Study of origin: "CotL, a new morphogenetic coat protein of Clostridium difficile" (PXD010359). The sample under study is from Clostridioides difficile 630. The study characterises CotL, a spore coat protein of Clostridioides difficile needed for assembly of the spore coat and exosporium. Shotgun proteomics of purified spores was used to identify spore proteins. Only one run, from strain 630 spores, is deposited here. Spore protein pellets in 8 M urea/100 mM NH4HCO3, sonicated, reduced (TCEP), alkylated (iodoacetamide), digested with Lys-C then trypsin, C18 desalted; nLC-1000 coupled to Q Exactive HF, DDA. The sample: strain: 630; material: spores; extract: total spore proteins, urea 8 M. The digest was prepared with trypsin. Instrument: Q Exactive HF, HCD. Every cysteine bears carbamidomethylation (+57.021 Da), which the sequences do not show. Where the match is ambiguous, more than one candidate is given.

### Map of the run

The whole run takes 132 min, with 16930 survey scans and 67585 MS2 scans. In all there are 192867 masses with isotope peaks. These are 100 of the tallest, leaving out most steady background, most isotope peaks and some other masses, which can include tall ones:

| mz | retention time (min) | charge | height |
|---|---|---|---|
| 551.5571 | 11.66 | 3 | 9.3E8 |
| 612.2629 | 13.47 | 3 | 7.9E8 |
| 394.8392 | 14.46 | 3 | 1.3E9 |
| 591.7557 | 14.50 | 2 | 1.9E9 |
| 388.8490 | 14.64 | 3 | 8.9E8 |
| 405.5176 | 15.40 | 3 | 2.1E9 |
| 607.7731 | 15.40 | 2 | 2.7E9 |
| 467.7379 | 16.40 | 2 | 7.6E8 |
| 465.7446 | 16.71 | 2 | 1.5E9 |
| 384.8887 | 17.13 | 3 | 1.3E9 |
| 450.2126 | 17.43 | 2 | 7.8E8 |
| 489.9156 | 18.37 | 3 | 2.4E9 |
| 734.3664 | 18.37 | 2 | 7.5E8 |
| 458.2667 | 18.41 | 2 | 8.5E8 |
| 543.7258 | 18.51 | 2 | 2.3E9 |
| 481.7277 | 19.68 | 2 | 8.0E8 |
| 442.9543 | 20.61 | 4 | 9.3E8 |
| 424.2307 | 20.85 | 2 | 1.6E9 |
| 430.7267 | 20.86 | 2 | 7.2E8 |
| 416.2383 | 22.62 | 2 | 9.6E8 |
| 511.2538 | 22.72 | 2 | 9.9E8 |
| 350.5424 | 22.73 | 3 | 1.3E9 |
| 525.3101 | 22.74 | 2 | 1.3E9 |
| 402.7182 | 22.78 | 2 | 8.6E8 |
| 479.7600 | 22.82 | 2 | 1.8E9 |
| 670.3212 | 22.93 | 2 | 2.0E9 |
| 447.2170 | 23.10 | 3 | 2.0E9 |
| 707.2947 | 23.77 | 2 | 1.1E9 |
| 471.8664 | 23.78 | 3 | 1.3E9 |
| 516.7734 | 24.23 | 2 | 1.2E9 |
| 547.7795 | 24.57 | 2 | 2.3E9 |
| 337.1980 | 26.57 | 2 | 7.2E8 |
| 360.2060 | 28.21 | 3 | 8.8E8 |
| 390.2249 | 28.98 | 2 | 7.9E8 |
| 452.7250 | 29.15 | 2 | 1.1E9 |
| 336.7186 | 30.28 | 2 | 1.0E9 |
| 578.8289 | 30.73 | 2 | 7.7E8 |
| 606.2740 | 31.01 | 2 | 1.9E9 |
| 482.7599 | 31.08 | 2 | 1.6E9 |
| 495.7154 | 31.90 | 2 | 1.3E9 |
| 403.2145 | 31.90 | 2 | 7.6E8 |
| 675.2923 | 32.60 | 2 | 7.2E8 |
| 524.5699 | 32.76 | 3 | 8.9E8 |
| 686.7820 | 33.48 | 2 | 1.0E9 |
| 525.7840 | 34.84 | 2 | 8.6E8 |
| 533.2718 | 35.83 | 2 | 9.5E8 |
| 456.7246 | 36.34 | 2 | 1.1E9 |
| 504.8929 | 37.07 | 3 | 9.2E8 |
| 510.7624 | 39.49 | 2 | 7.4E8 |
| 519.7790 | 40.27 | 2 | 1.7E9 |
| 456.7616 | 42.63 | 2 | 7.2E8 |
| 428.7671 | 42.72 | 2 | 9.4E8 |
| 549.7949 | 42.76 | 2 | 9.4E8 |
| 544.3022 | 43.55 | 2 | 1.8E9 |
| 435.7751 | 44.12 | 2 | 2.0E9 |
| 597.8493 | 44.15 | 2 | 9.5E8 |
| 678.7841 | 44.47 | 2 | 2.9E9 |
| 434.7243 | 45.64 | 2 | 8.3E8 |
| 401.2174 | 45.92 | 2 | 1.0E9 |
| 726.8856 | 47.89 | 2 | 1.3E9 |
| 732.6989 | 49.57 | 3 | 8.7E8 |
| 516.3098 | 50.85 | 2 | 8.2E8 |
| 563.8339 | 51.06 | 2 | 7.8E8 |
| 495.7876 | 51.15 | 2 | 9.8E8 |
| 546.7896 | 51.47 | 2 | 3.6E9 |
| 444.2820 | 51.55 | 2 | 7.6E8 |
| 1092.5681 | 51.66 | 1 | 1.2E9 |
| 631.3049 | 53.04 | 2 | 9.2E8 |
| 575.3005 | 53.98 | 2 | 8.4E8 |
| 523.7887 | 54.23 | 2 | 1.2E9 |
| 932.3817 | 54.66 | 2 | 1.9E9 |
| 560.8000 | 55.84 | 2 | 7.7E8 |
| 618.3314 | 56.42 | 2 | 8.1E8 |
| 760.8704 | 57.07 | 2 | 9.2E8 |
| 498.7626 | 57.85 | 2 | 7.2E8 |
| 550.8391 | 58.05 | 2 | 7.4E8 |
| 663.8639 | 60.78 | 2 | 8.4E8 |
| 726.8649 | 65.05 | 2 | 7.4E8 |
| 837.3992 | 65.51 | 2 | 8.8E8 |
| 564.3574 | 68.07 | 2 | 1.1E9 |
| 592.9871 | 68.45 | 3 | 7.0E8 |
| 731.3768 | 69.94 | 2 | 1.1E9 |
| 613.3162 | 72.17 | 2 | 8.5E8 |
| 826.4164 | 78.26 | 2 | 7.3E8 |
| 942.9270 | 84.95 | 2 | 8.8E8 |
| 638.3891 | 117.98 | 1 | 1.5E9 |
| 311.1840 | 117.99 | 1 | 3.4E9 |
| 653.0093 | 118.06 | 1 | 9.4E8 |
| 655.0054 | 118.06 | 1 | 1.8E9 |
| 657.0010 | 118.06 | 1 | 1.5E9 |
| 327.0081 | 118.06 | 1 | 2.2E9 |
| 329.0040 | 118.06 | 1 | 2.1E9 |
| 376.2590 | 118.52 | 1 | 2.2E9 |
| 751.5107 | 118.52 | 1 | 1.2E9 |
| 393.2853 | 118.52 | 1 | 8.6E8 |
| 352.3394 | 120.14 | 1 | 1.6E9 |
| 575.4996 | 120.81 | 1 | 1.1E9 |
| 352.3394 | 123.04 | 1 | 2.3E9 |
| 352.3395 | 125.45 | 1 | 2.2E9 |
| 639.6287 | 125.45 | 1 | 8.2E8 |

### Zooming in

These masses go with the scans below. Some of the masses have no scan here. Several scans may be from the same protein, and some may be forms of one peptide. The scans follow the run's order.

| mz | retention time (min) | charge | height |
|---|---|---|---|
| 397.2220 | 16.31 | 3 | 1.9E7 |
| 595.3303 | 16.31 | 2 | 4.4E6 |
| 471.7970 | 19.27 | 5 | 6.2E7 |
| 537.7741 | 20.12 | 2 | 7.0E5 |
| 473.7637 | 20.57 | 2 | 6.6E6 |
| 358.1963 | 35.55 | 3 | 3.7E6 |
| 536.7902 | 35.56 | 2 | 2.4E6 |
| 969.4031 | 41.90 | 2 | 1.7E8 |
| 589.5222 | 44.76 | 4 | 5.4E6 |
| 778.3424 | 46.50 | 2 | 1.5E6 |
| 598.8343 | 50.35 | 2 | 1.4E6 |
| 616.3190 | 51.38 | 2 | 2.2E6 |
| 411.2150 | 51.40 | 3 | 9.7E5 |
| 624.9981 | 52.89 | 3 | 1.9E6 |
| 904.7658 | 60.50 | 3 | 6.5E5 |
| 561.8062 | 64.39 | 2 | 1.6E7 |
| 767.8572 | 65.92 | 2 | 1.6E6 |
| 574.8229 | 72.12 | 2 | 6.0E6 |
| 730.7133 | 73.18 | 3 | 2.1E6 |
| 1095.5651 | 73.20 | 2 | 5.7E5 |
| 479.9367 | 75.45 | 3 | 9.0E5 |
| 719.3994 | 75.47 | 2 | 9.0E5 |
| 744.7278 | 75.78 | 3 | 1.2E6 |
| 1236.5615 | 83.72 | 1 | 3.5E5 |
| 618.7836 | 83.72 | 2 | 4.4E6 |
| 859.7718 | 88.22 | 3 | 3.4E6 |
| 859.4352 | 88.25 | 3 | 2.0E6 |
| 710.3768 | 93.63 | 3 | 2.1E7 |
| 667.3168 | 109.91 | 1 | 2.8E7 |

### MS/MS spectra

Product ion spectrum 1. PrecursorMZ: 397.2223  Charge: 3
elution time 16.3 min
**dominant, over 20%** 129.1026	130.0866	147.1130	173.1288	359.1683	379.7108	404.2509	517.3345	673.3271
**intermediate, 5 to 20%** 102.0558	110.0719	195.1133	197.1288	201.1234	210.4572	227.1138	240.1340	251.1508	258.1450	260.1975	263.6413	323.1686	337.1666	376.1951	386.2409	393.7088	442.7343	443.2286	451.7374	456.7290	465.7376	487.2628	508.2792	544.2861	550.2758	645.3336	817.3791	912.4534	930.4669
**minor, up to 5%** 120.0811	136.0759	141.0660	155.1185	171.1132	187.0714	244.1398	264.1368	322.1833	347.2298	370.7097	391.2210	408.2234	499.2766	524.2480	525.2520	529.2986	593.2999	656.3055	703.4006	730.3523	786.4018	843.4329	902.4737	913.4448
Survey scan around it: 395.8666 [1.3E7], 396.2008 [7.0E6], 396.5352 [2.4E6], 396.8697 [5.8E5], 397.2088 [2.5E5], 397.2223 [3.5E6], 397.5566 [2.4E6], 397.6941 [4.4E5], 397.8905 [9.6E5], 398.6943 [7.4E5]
Fragment matches: y1 +K 147.1130 | y2 +I 260.1975 | y3 +S 347.2298 | y4 +G 404.2509 | y5 +I 517.3345 | y7 +GE 703.4006 | b2 +SR 244.1398 | b3 +D 359.1683 | b4 +K 487.2628 | b5 +G 544.2861 | b6 +E 673.3271 | b6++ 337.1666 | b7++ +I 393.7088 | b8 +G 843.4329 | b9 +S 930.4669 | b9++ 465.7376 | y1-H2O 129.1026 | y1-NH3 130.0866 | y4-H2O 386.2409 | b2-NH3 227.1138 | b5-H2O++ 263.6413 | b6-NH3 656.3055 | b9-H2O 912.4534 | b9-NH3 913.4448 | b9-H2O++ 456.7290 | a6 645.3336 | a9 902.4737 | parent-H2O+++ 391.2210 | internal IG 171.1132 | internal SI-CO 173.1288 | internal GE 187.0714 | internal SI 201.1234 | internal IGS-H2O 240.1340 | internal IGS 258.1450 | Imm-E 102.0558
Peptide: SRDKGEIGSIK, confident
Protein: Threonine--tRNA ligase (thrS, Q189B8)

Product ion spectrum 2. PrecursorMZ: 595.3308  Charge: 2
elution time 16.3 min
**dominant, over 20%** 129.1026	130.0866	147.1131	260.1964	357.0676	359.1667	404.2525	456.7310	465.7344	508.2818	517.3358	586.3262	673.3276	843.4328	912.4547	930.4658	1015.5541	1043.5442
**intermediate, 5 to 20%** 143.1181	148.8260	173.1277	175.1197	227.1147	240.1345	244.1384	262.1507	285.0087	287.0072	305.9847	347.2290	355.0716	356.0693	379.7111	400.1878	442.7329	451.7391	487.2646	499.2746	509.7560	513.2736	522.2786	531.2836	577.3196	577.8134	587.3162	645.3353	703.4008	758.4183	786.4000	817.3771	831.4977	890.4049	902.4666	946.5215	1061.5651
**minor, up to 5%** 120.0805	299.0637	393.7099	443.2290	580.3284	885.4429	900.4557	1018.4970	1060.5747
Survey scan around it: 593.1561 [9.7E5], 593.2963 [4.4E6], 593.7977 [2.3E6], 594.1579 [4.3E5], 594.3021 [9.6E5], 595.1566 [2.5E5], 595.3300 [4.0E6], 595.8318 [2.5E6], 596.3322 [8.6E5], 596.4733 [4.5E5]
The same neutral mass as scan 1, at another charge and at about the same time. Shared peaks include that scan's b9, b9++, y1, y2, y3, y4, y5 and y7.
Fragment matches: y1 +K 147.1131 | y2 +I 260.1964 | y3 +S 347.2290 | y4 +G 404.2525 | y5 +I 517.3358 | y7 +GE 703.4008 | y8 +K 831.4977 | y9 +D 946.5215 | b2 +SR 244.1384 | b3 +D 359.1667 | b4 +K 487.2646 | b6 +GE 673.3276 | b7++ +I 393.7099 | b8 +G 843.4328 | b9 +S 930.4658 | b9++ 465.7344 | b10 +I 1043.5442 | b10++ 522.2786 | y1-H2O 129.1026 | y1-NH3 130.0866 | b2-NH3 227.1147 | b9-H2O 912.4547 | b9-H2O++ 456.7310 | b10-H2O++ 513.2736 | a6 645.3353 | a9 902.4666 | a10 1015.5541 | parent-H2O++ 586.3262
Peptide: SRDKGEIGSIK, confident
Protein: Threonine--tRNA ligase (thrS, Q189B8)

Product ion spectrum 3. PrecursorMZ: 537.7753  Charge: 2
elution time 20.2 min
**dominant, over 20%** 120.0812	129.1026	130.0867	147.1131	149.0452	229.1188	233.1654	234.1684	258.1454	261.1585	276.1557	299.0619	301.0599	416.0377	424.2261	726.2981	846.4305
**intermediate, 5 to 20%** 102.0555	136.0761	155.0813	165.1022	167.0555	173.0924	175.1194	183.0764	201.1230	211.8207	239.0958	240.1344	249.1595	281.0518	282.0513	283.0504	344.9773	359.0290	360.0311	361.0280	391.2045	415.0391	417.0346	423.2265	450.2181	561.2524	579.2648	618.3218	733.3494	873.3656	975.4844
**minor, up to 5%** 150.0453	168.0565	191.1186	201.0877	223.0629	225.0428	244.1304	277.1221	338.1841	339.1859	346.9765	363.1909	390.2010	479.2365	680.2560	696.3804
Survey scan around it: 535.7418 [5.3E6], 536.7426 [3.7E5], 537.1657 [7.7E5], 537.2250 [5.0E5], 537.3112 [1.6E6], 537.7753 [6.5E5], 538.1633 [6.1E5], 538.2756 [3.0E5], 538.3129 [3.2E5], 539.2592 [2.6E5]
Fragment matches: y1 +K 147.1131 | y2 +E 276.1557 | y5 +DRA 618.3218 | y6 +D 733.3494 | y7 +L 846.4305 | y8 +E 975.4844 | b2 +VE 229.1188 | y1-H2O 129.1026 | y1-NH3 130.0867 | y2-H2O 258.1454 | y8-H2O++ 479.2365 | a2 201.1230 | Imm-E 102.0555
Peptide: VELDDRAEK, confident
Protein: Threonine--tRNA ligase (thrS, Q189B8)

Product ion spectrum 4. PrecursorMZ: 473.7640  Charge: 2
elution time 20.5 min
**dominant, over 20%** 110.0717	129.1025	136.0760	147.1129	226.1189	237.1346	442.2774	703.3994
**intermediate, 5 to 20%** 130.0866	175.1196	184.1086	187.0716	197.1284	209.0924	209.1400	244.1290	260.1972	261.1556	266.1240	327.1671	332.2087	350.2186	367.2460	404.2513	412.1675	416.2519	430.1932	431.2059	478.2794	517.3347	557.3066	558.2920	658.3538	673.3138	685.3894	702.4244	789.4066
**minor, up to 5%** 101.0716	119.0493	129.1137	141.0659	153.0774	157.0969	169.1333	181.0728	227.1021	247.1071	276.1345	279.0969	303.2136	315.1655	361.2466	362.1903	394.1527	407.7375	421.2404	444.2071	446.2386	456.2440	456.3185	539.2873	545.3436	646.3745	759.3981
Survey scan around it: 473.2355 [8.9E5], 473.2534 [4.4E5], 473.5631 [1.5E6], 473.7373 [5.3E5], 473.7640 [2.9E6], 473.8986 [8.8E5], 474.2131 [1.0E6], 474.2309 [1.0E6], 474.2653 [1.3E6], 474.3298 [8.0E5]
Relative to scan 1, this peptide measures about 243.13 Da lighter. The peaks in common include that scan's y1, y2, y4, y5 and y7. Shifted by that mass: that scan's b4 to 244.1290 (b2 here), b6 to 430.1932 (b4 here).
Fragment matches: y1 +K 147.1129 | y2 +I 260.1972 | y4 +GS 404.2513 | y5 +I 517.3347 | y6 +E 646.3745 | y7 +G 703.3994 | y8++ +K 416.2519 | b2 +DK 244.1290 | b4 +GE 430.1932 | y1-H2O 129.1025 | y1-NH3 130.0866 | y7-H2O 685.3894 | y8-NH3++ 407.7375 | b2-H2O 226.1189 | b2-NH3 227.1021 | internal KGE 315.1655
Peptide: DKGEIGSIK, confident
Protein: Threonine--tRNA ligase (thrS, Q189B8)

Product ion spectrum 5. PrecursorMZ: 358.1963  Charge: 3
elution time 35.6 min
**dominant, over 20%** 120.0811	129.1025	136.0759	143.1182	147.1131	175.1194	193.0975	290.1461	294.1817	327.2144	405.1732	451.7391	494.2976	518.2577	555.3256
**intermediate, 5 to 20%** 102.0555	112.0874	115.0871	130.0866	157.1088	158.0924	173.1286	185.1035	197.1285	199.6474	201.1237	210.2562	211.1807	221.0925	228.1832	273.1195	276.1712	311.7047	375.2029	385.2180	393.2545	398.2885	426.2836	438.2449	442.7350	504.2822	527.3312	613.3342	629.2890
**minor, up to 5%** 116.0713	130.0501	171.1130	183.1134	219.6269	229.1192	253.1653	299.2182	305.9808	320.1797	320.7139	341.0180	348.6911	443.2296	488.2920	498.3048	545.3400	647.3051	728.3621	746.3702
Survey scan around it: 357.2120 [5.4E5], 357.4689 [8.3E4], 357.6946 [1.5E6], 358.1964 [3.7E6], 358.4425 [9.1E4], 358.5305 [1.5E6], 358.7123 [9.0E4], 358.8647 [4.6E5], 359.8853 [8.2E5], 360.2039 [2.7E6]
Fragment matches: y1 +R 175.1194 | y2 +D 290.1461 | y3 +D 405.1732 | y4 +L 518.2577 | y5 +E 647.3051 | y6 +V 746.3702 | y7++ +R 451.7391 | b2 +GI 171.1130 | b3 +R 327.2144 | b4 +V 426.2836 | b5 +E 555.3256 | y1-H2O 157.1088 | y1-NH3 158.0924 | y2-NH3 273.1195 | y5-H2O 629.2890 | y6-H2O 728.3621 | y7-H2O++ 442.7350 | y7-NH3++ 443.2296 | a2 143.1182 | a3 299.2182 | a4 398.2885 | a5 527.3312 | internal VE-CO 201.1237 | internal VE 229.1192 | internal RVE 385.2180 | internal IRVE 498.3048 | Imm-E 102.0555 | Imm-R-NH3 112.0874
Peptide: GIRVELDDR, confident
Protein: Threonine--tRNA ligase (thrS, Q189B8)

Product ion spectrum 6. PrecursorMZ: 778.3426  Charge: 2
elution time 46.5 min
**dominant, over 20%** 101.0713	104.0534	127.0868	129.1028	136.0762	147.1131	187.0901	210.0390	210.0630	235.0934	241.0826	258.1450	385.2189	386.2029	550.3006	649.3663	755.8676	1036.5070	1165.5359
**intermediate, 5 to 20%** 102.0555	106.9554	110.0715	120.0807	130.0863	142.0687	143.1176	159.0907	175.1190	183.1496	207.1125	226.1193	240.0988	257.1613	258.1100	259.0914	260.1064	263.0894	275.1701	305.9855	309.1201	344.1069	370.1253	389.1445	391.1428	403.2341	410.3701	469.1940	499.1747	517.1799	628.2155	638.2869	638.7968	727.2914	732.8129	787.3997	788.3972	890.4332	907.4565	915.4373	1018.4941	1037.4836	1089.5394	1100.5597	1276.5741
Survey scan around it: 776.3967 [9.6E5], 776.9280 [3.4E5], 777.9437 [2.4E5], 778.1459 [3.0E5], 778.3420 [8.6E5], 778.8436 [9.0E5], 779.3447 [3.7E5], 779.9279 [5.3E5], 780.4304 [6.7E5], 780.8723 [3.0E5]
Fragment matches: y1 +K 147.1131 | y2 +Q 275.1701 | y3 +Q 403.2341 | y4 +F 550.3006 | y5 +V 649.3663 | y7 +EE 907.4565 | y8 +E 1036.5070 | y9 +E 1165.5359 | b2 +MM 263.0894 | b3 +Q 391.1428 | y1-H2O 129.1028 | y1-NH3 130.0863 | y2-H2O 257.1613 | y2-NH3 258.1450 | y3-H2O 385.2189 | y3-NH3 386.2029 | y7-NH3 890.4332 | y8-H2O 1018.4941 | y10-NH3 1276.5741 | y10-H2O++ 638.2869 | y10-NH3++ 638.7968 | a2 235.0934 | internal EEEE 517.1799 | Imm-Q 101.0713 | Imm-E 102.0555 | Imm-M 104.0534 | Imm-F 120.0807
Peptide: MMQEEEEVFQQK, confident
Protein: Transcriptional regulator, GntR family (CD630_06480, Q189J4)

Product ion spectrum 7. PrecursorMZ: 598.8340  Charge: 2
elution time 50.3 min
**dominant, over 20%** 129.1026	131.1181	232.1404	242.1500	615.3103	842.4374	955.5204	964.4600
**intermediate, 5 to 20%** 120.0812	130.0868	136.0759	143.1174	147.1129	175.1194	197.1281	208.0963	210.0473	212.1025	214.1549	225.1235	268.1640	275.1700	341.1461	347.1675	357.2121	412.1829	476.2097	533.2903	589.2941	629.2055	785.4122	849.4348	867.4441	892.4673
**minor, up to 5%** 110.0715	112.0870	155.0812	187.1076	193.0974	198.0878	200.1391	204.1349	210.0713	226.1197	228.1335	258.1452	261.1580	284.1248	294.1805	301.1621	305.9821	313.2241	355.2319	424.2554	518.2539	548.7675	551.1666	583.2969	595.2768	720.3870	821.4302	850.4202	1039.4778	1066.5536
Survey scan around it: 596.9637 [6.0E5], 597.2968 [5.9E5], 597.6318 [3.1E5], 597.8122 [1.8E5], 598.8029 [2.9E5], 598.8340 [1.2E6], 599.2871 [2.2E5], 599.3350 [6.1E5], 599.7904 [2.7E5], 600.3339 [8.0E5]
Fragment matches: y1 +K 147.1129 | y2 +G 204.1349 | y3 +A 275.1700 | y5 +NE 518.2539 | y6 +P 615.3103 | y8 +GI 785.4122 | y9 +G 842.4374 | y10 +L 955.5204 | b2 +IQ 242.1500 | b3 +L 355.2319 | y1-H2O 129.1026 | y1-NH3 130.0868 | y2-NH3 187.1076 | y3-NH3 258.1452 | y11-NH3 1066.5536 | y11-H2O++ 533.2903 | b2-NH3 225.1235 | a2 214.1549 | internal PN 212.1025 | internal LGG 228.1335 | internal GIP 268.1640 | internal PNE 341.1461 | internal PNEA 412.1829
Peptide: IQLGGIPNEAGK, confident
Protein: PTS system, mannose/fructose/sorbose IIB component (CD630_02870, Q18D28)

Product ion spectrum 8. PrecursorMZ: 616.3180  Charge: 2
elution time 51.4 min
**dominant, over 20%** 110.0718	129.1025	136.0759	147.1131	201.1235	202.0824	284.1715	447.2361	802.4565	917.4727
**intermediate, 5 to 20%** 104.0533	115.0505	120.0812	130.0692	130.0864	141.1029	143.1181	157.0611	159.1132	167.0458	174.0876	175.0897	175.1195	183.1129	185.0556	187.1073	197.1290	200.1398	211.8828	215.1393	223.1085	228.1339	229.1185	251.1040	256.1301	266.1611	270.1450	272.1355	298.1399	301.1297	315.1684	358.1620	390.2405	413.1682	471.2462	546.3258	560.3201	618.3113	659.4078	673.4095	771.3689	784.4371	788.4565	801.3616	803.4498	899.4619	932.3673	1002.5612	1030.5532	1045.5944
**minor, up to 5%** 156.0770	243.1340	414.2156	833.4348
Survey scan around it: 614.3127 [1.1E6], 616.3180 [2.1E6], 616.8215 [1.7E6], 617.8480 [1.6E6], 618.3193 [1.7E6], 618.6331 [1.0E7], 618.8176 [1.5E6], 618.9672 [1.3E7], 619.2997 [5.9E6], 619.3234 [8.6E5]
Fragment matches: y1 +K 147.1131 | y2 +H 284.1715 | y3 +Y 447.2361 | y4 +L 560.3201 | y5 +I 673.4095 | y6 +E 802.4565 | y7 +D 917.4727 | y8 +L 1030.5532 | b2 +SN 202.0824 | b3 +L 315.1684 | y1-H2O 129.1025 | y1-NH3 130.0864 | y2-H2O 266.1611 | y6-H2O 784.4371 | y7-H2O 899.4619 | b2-NH3 185.0556 | b3-NH3 298.1399 | b4-NH3 413.1682 | a2 174.0876 | internal NL-CO 200.1398 | internal LD-CO 201.1235 | internal EI-CO 215.1393 | internal NL 228.1339 | internal LD 229.1185 | internal EI 243.1340 | internal YH 301.1297 | internal LDE 358.1620 | internal ILY 390.2405 | internal LYH 414.2156 | internal LDEI 471.2462 | Imm-H 110.0718 | Imm-Y 136.0759
Peptide: SNLDEILYHK, confident
Protein: Transcriptional regulator, GntR family (CD630_06480, Q189J4)
Looks chimeric with: SVSAVELGVTAAK (2+, m/z 616.35): b2 187.1073 | y6 546.3258 | y7 659.4078 | y8 788.4565 | y11 1045.5944

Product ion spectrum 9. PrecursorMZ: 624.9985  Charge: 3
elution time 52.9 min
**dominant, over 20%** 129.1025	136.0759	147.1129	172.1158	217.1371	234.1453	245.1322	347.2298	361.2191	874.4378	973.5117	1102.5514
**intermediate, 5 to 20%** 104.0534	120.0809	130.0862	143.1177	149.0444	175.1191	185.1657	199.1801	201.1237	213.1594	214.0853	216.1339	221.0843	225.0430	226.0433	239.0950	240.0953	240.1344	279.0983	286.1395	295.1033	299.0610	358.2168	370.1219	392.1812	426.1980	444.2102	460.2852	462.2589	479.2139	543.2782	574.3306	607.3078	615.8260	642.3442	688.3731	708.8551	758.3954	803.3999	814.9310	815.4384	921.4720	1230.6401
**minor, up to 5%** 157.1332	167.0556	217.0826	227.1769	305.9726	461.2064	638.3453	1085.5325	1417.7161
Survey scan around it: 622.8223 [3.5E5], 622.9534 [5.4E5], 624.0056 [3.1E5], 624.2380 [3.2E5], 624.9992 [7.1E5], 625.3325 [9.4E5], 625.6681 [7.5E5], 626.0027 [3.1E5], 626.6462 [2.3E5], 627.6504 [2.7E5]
Fragment matches: y1 +R 175.1191 | y3 +SV 361.2191 | y4 +V 460.2852 | y5 +N 574.3306 | y6 +N 688.3731 | y7 +D 803.3999 | y8 +A 874.4378 | y9 +V 973.5117 | y10 +E 1102.5514 | y11 +K 1230.6401 | y11++ 615.8260 | y13++ +GE 708.8551 | y14++ +V 758.3954 | y15++ +I 814.9310 | b2 +ML 245.1322 | b3 +I 358.2168 | y10-NH3 1085.5325 | y11-NH3++ 607.3078 | a2 217.1371 | internal IV-CO 185.1657 | internal LI-CO 199.1801 | internal IV 213.1594 | internal LI 227.1769 | internal VGE 286.1395 | internal GEKE 444.2102 | Imm-M 104.0534 | y15++ iso1 815.4384
Peptide: MLIVGEKEVADNNVSVR, confident
Protein: Threonine--tRNA ligase (thrS, Q189B8)

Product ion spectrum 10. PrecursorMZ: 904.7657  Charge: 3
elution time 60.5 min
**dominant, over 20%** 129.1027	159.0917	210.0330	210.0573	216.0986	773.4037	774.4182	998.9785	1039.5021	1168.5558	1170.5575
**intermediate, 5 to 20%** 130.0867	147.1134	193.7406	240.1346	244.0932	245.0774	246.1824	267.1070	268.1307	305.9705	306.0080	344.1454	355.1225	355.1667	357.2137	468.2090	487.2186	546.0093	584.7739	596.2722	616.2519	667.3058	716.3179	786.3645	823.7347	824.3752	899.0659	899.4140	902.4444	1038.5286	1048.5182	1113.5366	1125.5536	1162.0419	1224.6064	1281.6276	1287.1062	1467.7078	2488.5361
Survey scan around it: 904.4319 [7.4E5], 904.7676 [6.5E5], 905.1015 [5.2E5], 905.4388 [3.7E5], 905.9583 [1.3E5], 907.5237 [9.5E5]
Fragment matches: y1 +K 147.1134 | y2 +V 246.1824 | y7 773.4037 | y8 +E 902.4444 | y9 +H 1039.5021 | y10 +E 1168.5558 | y10++ 584.7739 | y11 +L 1281.6276 | y12 +W 1467.7078 | y18++ 998.9785 | y19++ +V 1048.5182 | y21++ +DE 1170.5575 | b2 +NE 244.0932 | b4 +KD 487.2186 | b5 +E 616.2519 | b7 +VA 786.3645 | y1-H2O 129.1027 | y1-NH3 130.0867 | y3-H2O 357.2137 | y21-NH3++ 1162.0419 | b3-NH3 355.1667 | a2 216.0986 | internal DE 245.0774 | internal EH 267.1070 | internal DEV 344.1454 | Imm-W 159.0917
Peptide: NEKDEVANSGSLWLEHEPSVDEVK isolated at M+1, confident
Protein: Radical SAM-family protein (CD630_03920, Q188H9)

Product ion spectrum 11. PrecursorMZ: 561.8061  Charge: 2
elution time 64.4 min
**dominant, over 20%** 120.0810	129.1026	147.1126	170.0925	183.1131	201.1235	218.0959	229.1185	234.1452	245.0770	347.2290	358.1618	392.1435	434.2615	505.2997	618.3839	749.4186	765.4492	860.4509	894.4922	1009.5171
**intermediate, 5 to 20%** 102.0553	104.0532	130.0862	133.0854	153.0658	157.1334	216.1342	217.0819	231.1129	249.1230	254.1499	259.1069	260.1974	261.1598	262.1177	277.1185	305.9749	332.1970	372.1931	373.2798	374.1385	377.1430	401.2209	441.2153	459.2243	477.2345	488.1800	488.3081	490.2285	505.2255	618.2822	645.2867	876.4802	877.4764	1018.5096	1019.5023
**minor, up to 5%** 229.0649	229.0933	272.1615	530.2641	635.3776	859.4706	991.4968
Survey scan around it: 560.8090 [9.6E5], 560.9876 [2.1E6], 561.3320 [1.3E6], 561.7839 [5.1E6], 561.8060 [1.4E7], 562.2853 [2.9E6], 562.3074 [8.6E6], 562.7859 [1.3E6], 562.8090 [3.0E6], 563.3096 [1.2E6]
Fragment matches: y1 +K 147.1126 | y2 +S 234.1452 | y3 +I 347.2290 | y4 +S 434.2615 | y5 +A 505.2997 | y6 +I 618.3839 | y7 +F 765.4492 | y8 +E 894.4922 | y9 +D 1009.5171 | b2 +LD 229.1185 | b3 +E 358.1618 | b4 +F 505.2255 | y1-H2O 129.1026 | y1-NH3 130.0862 | y2-H2O 216.1342 | y8-H2O 876.4802 | y8-NH3 877.4764 | a2 201.1235 | a4 477.2345 | internal DE-CO 217.0819 | internal DE 245.0770 | internal EF-CO 249.1230 | internal IAS-H2O 254.1499 | internal EF-H2O 259.1069 | internal FI 261.1598 | internal IAS 272.1615 | internal EF 277.1185 | internal FIA 332.1970 | internal DEF 392.1435 | Imm-E 102.0553 | Imm-F 120.0810
Peptide: LDEFIASISK, confident
Protein: Threonine--tRNA ligase (thrS, Q189B8)
Looks chimeric with: NMQNFDLLK (2+, m/z 561.78): y2 260.1974 | y3 373.2798 | y4 488.3081 | y5 635.3776 | y6 749.4186

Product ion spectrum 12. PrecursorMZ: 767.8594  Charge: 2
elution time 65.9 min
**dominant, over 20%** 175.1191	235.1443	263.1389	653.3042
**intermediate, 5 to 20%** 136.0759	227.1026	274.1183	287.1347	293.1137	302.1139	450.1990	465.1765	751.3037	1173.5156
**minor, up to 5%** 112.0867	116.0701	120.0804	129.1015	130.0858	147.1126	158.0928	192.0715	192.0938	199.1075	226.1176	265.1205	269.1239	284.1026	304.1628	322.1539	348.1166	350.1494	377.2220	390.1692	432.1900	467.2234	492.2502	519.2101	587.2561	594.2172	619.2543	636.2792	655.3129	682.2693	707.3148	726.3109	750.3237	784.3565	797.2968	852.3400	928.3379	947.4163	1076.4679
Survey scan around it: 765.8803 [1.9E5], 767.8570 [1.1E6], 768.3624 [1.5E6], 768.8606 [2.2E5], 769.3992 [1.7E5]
Fragment matches: y1 +K 147.1126 | y3 +MV 377.2220 | y4 +D 492.2502 | y5 +Y 655.3129 | y6 +E 784.3565 | y7 +Y 947.4163 | y8 +E 1076.4679 | y9 +P 1173.5156 | y9++ 587.2561 | b2 +VY 263.1389 | y1-H2O 129.1015 | y1-NH3 130.0858 | a2 235.1443 | internal PEY 390.1692 | internal PEYE 519.2101 | internal PEYEY 682.2693 | internal PEYEYD 797.2968 | Imm-Y 136.0759
Peptide: VYVPEYEYDMVK, confident
Protein: Transcriptional regulator, GntR family (CD630_06480, Q189J4)

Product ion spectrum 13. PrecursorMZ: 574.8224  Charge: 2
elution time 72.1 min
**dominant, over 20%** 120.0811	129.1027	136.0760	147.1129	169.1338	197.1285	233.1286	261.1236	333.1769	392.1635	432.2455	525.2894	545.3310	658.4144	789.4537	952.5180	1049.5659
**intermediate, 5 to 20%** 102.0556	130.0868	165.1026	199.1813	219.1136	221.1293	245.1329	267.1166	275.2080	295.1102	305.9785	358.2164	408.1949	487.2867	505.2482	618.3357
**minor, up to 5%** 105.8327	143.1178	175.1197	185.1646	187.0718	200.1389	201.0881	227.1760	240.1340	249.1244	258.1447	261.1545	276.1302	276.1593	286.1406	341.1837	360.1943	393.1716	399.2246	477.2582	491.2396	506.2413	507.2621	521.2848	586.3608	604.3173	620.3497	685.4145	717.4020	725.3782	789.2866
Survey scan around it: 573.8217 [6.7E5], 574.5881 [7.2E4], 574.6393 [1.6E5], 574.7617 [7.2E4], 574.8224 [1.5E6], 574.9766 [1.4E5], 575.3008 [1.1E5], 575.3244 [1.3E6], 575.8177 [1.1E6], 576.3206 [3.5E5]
Fragment matches: y1 +K 147.1129 | y2 +E 276.1593 | y3 +G 333.1769 | y4 +V 432.2455 | y5 +I 545.3310 | y6 +L 658.4144 | y7 +M 789.4537 | y8 +Y 952.5180 | y9 +P 1049.5659 | y9++ 525.2894 | b2 +VP 197.1285 | b3 +Y 360.1943 | b5 +ML 604.3173 | b6 +I 717.4020 | y1-H2O 129.1027 | y1-NH3 130.0868 | y2-H2O 258.1447 | a2 169.1338 | internal GE 187.0718 | internal LI-CO 199.1813 | internal LI 227.1760 | internal PY-CO 233.1286 | internal ML 245.1329 | internal PY 261.1236 | internal YM-CO 267.1166 | internal VGE 286.1406 | internal YM 295.1102 | internal MLI 358.2164 | internal PYM 392.1635 | internal IVGE 399.2246 | internal YML 408.1949 | internal PYML 505.2482 | internal PYMLI 618.3357 | Imm-E 102.0556 | Imm-Y 136.0760
Peptide: VPYMLIVGEK, confident
Protein: Threonine--tRNA ligase (thrS, Q189B8)

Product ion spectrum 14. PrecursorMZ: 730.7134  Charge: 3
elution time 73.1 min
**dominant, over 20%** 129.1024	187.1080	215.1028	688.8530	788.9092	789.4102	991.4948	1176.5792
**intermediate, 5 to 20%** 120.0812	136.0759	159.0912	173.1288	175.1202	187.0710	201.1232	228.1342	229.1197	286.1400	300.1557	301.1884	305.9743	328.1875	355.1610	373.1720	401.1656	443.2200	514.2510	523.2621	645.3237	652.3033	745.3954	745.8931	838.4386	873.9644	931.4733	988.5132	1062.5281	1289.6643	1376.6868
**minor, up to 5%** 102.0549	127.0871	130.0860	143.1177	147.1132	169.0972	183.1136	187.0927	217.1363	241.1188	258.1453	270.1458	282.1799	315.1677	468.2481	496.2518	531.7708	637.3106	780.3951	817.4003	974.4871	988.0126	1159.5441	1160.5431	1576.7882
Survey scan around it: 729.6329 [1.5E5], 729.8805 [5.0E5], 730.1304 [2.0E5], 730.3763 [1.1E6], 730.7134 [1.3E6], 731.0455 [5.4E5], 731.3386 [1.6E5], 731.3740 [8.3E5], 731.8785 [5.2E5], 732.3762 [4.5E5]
Fragment matches: y1 +R 175.1202 | y4 +AYN 523.2621 | y5 +E 652.3033 | y6 +K 780.3951 | y8 +PN 991.4948 | y8++ 496.2518 | y9 +A 1062.5281 | y9++ 531.7708 | y10 +N 1176.5792 | y11 +L 1289.6643 | y11++ 645.3237 | y12 +S 1376.6868 | y12++ 688.8530 | y13++ +I 745.3954 | y14 +S 1576.7882 | y14++ 788.9092 | y15++ +V 838.4386 | y16++ +A 873.9644 | y17++ +D 931.4733 | y18++ +I 988.0126 | b2 +DV 215.1028 | b3 +I 328.1875 | b4 +D 443.2200 | b5 +A 514.2510 | y8-NH3 974.4871 | y10-NH3 1159.5441 | a2 187.1080 | internal AP 169.0972 | internal SI-CO 173.1288 | internal SI-H2O 183.1136 | internal DA 187.0710 | internal SI 201.1232 | internal LN 228.1342 | internal ID 229.1197 | internal KE 258.1453 | internal DAV 286.1400 | internal IDA 300.1557 | internal SLN 315.1677 | internal DAVS 373.1720 | Imm-E 102.0549 | Imm-Y 136.0759 | y13++ iso1 745.8931 | y14++ iso1 789.4102 | y18++ iso1 988.5132 | y10-NH3 iso1 1160.5431
Peptide: DVIDAVSISLNAPNKEAYNR isolated at M+1, confident
Protein: Radical SAM-family protein (CD630_03920, Q188H9)

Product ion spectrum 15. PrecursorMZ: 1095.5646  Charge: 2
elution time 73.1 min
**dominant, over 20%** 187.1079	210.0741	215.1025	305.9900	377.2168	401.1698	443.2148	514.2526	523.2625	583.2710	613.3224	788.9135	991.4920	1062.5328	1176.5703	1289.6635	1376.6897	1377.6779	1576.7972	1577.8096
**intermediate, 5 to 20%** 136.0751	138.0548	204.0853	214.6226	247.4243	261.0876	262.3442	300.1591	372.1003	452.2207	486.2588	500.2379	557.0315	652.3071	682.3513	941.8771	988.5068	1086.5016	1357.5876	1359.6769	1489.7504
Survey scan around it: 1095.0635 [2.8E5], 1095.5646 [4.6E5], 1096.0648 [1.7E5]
Fragment matches: y3 +YNR 452.2207 | y4 +A 523.2625 | y5 +E 652.3071 | y8 +PNK 991.4920 | y9 +A 1062.5328 | y10 +N 1176.5703 | y11 +L 1289.6635 | y12 +S 1376.6897 | y13 +I 1489.7504 | y14 +S 1576.7972 | y14++ 788.9135 | b2 +DV 215.1025 | b4 +ID 443.2148 | b5 +A 514.2526 | b6 +V 613.3224 | y12-NH3 1359.6769 | b7-H2O 682.3513 | a2 187.1079 | a5 486.2588 | Imm-Y 136.0751 | y14 iso1 1577.8096
Peptide: DVIDAVSISLNAPNKEAYNR isolated at M+1, confident
Protein: Radical SAM-family protein (CD630_03920, Q188H9)

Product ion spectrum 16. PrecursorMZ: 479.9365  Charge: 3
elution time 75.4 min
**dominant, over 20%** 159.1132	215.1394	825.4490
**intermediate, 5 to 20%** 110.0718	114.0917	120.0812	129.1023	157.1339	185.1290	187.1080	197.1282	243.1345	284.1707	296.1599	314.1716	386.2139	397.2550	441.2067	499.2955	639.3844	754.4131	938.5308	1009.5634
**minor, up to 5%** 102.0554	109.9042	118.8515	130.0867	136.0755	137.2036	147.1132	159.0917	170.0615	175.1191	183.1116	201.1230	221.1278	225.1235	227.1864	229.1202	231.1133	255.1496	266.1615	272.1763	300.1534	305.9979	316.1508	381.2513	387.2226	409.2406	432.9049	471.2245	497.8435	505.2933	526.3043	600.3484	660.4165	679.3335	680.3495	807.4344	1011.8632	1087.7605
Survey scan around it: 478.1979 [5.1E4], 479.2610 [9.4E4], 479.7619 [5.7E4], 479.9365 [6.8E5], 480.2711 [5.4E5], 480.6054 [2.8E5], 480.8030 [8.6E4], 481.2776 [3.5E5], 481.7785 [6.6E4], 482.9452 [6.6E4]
Fragment matches: y1 +K 147.1132 | y2 +H 284.1707 | y3 +L 397.2550 | y4 +E 526.3043 | y5 +L 639.3844 | y6 +D 754.4131 | y7 +A 825.4490 | y8 +L 938.5308 | y9 +A 1009.5634 | y9++ 505.2933 | b2 +SV 187.1080 | b3 +E 316.1508 | y1-H2O 129.1023 | y1-NH3 130.0867 | y2-H2O 266.1615 | y7-H2O 807.4344 | a2 159.1132 | internal LA-CO 157.1339 | internal LA 185.1290 | internal VE-CO 201.1230 | internal EL-CO 215.1394 | internal EL-H2O 225.1235 | internal VE 229.1202 | internal EL 243.1345 | internal ELA-H2O 296.1599 | internal LAD 300.1534 | internal ELA 314.1716 | Imm-E 102.0554 | Imm-H 110.0718
Peptide: SVELALADLELHK, confident
Protein: Transcriptional regulator, GntR family (CD630_06480, Q189J4)

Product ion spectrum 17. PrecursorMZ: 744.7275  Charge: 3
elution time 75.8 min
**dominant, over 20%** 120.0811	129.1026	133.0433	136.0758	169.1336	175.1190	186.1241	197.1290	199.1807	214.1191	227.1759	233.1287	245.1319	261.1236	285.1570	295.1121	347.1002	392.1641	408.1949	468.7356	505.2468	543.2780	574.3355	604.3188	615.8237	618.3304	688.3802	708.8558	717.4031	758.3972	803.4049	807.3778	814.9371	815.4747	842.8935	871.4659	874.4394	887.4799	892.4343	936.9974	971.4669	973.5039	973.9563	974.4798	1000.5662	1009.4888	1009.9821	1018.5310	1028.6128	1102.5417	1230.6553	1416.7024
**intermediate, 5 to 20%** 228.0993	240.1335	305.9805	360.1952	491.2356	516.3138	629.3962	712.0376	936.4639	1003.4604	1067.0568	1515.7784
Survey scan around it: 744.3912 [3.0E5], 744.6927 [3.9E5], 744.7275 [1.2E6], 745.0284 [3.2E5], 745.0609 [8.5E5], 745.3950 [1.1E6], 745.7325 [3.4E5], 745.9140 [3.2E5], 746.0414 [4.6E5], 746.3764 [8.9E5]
Relative to scan 9, this peptide measures about 359.19 Da heavier. Shared peaks include that scan's y8, y9, y10, y11, y11++, y13++, y14++ and y15++. Moved by the same mass: that scan's b2 to 604.3188 (b5 here), b3 to 717.4031 (b6 here).
Fragment matches: y1 +R 175.1190 | y5 574.3355 | y6 +N 688.3802 | y7 +D 803.4049 | y8 +A 874.4394 | y9 +V 973.5039 | y10 +E 1102.5417 | y11 +K 1230.6553 | y11++ 615.8237 | y13 +GE 1416.7024 | y13++ 708.8558 | y14 +V 1515.7784 | y14++ 758.3972 | y15++ +I 814.9371 | y16++ +L 871.4659 | y17++ +M 936.9974 | y18++ +Y 1018.5310 | y19++ +P 1067.0568 | b2 +VP 197.1290 | b3 +Y 360.1952 | b4 +M 491.2356 | b5 +L 604.3188 | b6 +I 717.4031 | b17++ 936.4639 | b18-NH3++ 971.4669 | a2 169.1336 | internal NV-CO 186.1241 | internal LI-CO 199.1807 | internal NV 214.1191 | internal LI 227.1759 | internal PY-CO 233.1287 | internal ML 245.1319 | internal PY 261.1236 | internal YM 295.1121 | internal PYM 392.1641 | internal YML 408.1949 | internal PYML 505.2468 | internal PYMLI 618.3304 | Imm-Y 136.0758
Peptide: VPYMLIVGEKEVADNNVSVR, confident
Protein: Threonine--tRNA ligase (thrS, Q189B8)

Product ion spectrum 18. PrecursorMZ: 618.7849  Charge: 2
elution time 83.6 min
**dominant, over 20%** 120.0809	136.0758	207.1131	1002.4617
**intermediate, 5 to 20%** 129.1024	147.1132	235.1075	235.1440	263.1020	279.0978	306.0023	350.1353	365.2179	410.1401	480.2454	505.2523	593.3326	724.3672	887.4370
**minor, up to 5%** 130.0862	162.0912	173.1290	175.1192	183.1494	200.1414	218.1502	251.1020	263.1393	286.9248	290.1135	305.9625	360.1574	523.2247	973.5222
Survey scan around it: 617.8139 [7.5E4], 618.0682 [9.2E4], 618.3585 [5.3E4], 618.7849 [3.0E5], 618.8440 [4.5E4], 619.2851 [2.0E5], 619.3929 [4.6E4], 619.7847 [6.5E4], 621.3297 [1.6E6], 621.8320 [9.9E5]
Fragment matches: y1 +K 147.1132 | y2 +A 218.1502 | y3 +F 365.2179 | y4 +D 480.2454 | y5 +L 593.3326 | y6 +M 724.3672 | y7 +Y 887.4370 | y8 +D 1002.4617 | b2 +SF 235.1075 | b3 +D 350.1353 | y1-H2O 129.1024 | y1-NH3 130.0862 | y2-H2O 200.1414 | a2 207.1131 | internal DY-CO 251.1020 | internal FD 263.1020 | internal DY 279.0978 | internal MLD 360.1574 | internal DYM 410.1401 | internal DYML 523.2247 | Imm-F 120.0809 | Imm-Y 136.0758
Peptide: SFDYMLDFAK, confident
Protein: Radical SAM-family protein (CD630_03920, Q188H9)

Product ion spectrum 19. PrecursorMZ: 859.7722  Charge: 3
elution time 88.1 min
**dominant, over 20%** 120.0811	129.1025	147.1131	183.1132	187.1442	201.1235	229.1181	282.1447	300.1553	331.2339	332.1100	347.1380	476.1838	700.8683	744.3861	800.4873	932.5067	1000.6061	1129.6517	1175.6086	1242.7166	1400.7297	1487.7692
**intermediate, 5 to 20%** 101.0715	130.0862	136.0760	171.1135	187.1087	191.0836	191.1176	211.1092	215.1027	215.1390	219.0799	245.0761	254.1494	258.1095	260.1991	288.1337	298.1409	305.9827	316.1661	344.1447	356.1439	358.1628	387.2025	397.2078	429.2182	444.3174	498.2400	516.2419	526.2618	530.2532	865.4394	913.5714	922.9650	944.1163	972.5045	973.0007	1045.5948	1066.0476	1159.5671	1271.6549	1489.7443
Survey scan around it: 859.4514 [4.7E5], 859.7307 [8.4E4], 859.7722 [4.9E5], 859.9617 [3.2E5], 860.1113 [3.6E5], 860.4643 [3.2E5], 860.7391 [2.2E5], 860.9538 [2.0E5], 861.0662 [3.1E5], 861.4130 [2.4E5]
Fragment matches: y1 +K 147.1131 | y3 +LA 331.2339 | y8 932.5067 | y9 +I 1045.5948 | y12 +PEE 1400.7297 | y12++ 700.8683 | y13 +S 1487.7692 | y13++ 744.3861 | y15++ +EI 865.4394 | y16++ +D 922.9650 | y17++ +V 972.5045 | b2 +EV 229.1181 | b3 +A 300.1553 | y1-H2O 129.1025 | y1-NH3 130.0862 | b2-H2O 211.1092 | b3-H2O 282.1447 | b4-H2O 429.2182 | b5-H2O 516.2419 | a2 201.1235 | internal VA 171.1135 | internal SV 187.1087 | internal VD 215.1027 | internal DE 245.0761 | internal VDE 344.1447 | internal PEE 356.1439 | internal DEI 358.1628 | Imm-Q 101.0715 | Imm-F 120.0811 | y17++ iso1 973.0007
Peptide: EVAFSVVDEISPEEIEESKQLAK isolated at M+1, confident
Protein: Radical SAM-family protein (CD630_03920, Q188H9)

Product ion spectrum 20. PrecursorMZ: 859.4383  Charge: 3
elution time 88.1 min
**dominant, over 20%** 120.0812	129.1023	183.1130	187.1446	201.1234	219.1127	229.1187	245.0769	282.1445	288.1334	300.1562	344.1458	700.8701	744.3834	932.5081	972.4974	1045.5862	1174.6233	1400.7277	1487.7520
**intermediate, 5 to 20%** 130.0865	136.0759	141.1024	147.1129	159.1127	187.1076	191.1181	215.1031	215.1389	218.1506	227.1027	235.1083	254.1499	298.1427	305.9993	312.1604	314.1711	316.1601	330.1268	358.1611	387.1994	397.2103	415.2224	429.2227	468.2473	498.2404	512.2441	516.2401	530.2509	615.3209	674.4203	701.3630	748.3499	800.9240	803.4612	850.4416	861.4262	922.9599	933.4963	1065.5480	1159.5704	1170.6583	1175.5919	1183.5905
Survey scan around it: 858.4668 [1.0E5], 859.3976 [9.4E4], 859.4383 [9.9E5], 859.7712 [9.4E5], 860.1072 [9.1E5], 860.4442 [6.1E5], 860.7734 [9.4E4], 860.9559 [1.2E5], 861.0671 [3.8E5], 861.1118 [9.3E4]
Fragment matches: y1 +K 147.1129 | y2 +A 218.1506 | y6 674.4203 | y7 +E 803.4612 | y8 +E 932.5081 | y9 +I 1045.5862 | y10 +E 1174.6233 | y12 +PE 1400.7277 | y12++ 700.8701 | y13 +S 1487.7520 | y13++ 744.3834 | y14++ +I 800.9240 | y16++ +DE 922.9599 | y17++ +V 972.4974 | y19++ +SV 1065.5480 | b2 +EV 229.1187 | b3 +A 300.1562 | y1-H2O 129.1023 | y1-NH3 130.0865 | b3-H2O 282.1445 | b5-H2O 516.2401 | b6-H2O 615.3209 | a2 201.1234 | internal SV-CO 159.1127 | internal SV 187.1076 | internal AF-CO 191.1181 | internal VD 215.1031 | internal AF 219.1127 | internal PE 227.1027 | internal FS 235.1083 | internal DE 245.0769 | internal VVD 314.1711 | internal VDE 344.1458 | internal DEI 358.1611 | Imm-F 120.0812
Peptide: EVAFSVVDEISPEEIEESKQLAK, confident
Protein: Radical SAM-family protein (CD630_03920, Q188H9)

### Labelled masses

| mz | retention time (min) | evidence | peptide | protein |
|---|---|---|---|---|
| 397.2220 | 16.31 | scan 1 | SRDKGEIGSIK | thrS |
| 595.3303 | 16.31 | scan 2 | SRDKGEIGSIK | thrS |
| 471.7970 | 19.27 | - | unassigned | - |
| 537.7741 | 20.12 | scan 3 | VELDDRAEK | thrS |
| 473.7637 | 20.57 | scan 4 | DKGEIGSIK | thrS |
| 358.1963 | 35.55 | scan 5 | GIRVELDDR | thrS |
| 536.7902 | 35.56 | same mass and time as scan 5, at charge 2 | GIRVELDDR | thrS |
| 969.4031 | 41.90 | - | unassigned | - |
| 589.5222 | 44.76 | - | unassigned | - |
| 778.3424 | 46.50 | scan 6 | MMQEEEEVFQQK | Transcriptional regulator, GntR family (Q189J4) |
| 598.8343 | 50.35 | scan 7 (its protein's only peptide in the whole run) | IQLGGIPNEAGK | PTS system, mannose/fructose/sorbose IIB component (Q18D28) (rests on one peptide) |
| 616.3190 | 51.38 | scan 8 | SNLDEILYHK | Transcriptional regulator, GntR family (Q189J4) |
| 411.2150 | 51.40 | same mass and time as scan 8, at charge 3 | SNLDEILYHK | Transcriptional regulator, GntR family (Q189J4) |
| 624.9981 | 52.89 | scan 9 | MLIVGEKEVADNNVSVR | thrS |
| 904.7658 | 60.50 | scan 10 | NEKDEVANSGSLWLEHEPSVDEVK isolated at M+1 | Radical SAM-family protein (Q188H9) |
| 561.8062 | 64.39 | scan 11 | LDEFIASISK | thrS |
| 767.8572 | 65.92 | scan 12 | VYVPEYEYDMVK | Transcriptional regulator, GntR family (Q189J4) |
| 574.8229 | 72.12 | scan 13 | VPYMLIVGEK | thrS |
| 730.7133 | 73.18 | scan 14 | DVIDAVSISLNAPNKEAYNR isolated at M+1 | Radical SAM-family protein (Q188H9) |
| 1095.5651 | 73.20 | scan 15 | DVIDAVSISLNAPNKEAYNR isolated at M+1 | Radical SAM-family protein (Q188H9) |
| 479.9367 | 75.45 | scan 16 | SVELALADLELHK | Transcriptional regulator, GntR family (Q189J4) |
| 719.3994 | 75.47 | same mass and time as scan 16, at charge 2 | SVELALADLELHK | Transcriptional regulator, GntR family (Q189J4) |
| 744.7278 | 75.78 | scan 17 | VPYMLIVGEKEVADNNVSVR | thrS |
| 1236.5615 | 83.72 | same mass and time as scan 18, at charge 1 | SFDYMLDFAK | Radical SAM-family protein (Q188H9) |
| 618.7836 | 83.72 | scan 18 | SFDYMLDFAK | Radical SAM-family protein (Q188H9) |
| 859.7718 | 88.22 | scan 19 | EVAFSVVDEISPEEIEESKQLAK isolated at M+1 | Radical SAM-family protein (Q188H9) |
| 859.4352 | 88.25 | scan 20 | EVAFSVVDEISPEEIEESKQLAK | Radical SAM-family protein (Q188H9) |
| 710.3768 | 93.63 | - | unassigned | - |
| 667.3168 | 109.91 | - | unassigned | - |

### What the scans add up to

- Scans 1, 2, 3, 4, 5, 9, 11, 13 and 17: 8 peptides of Threonine--tRNA ligase (thrS, Q189B8). These scans cover residues 564-575 and 588-628 of its 639 residues.
- Scans 6, 8, 12 and 16: 4 peptides of Transcriptional regulator, GntR family (CD630_06480, Q189J4). These scans cover residues 8-17, 70-81, 98-109 and 129-141 of its 219 residues.
- Scans 10, 14, 15, 18, 19 and 20: 4 peptides of Radical SAM-family protein (CD630_03920, Q188H9). These scans cover residues 29-52, 118-137, 147-156 and 164-186 of its 198 residues.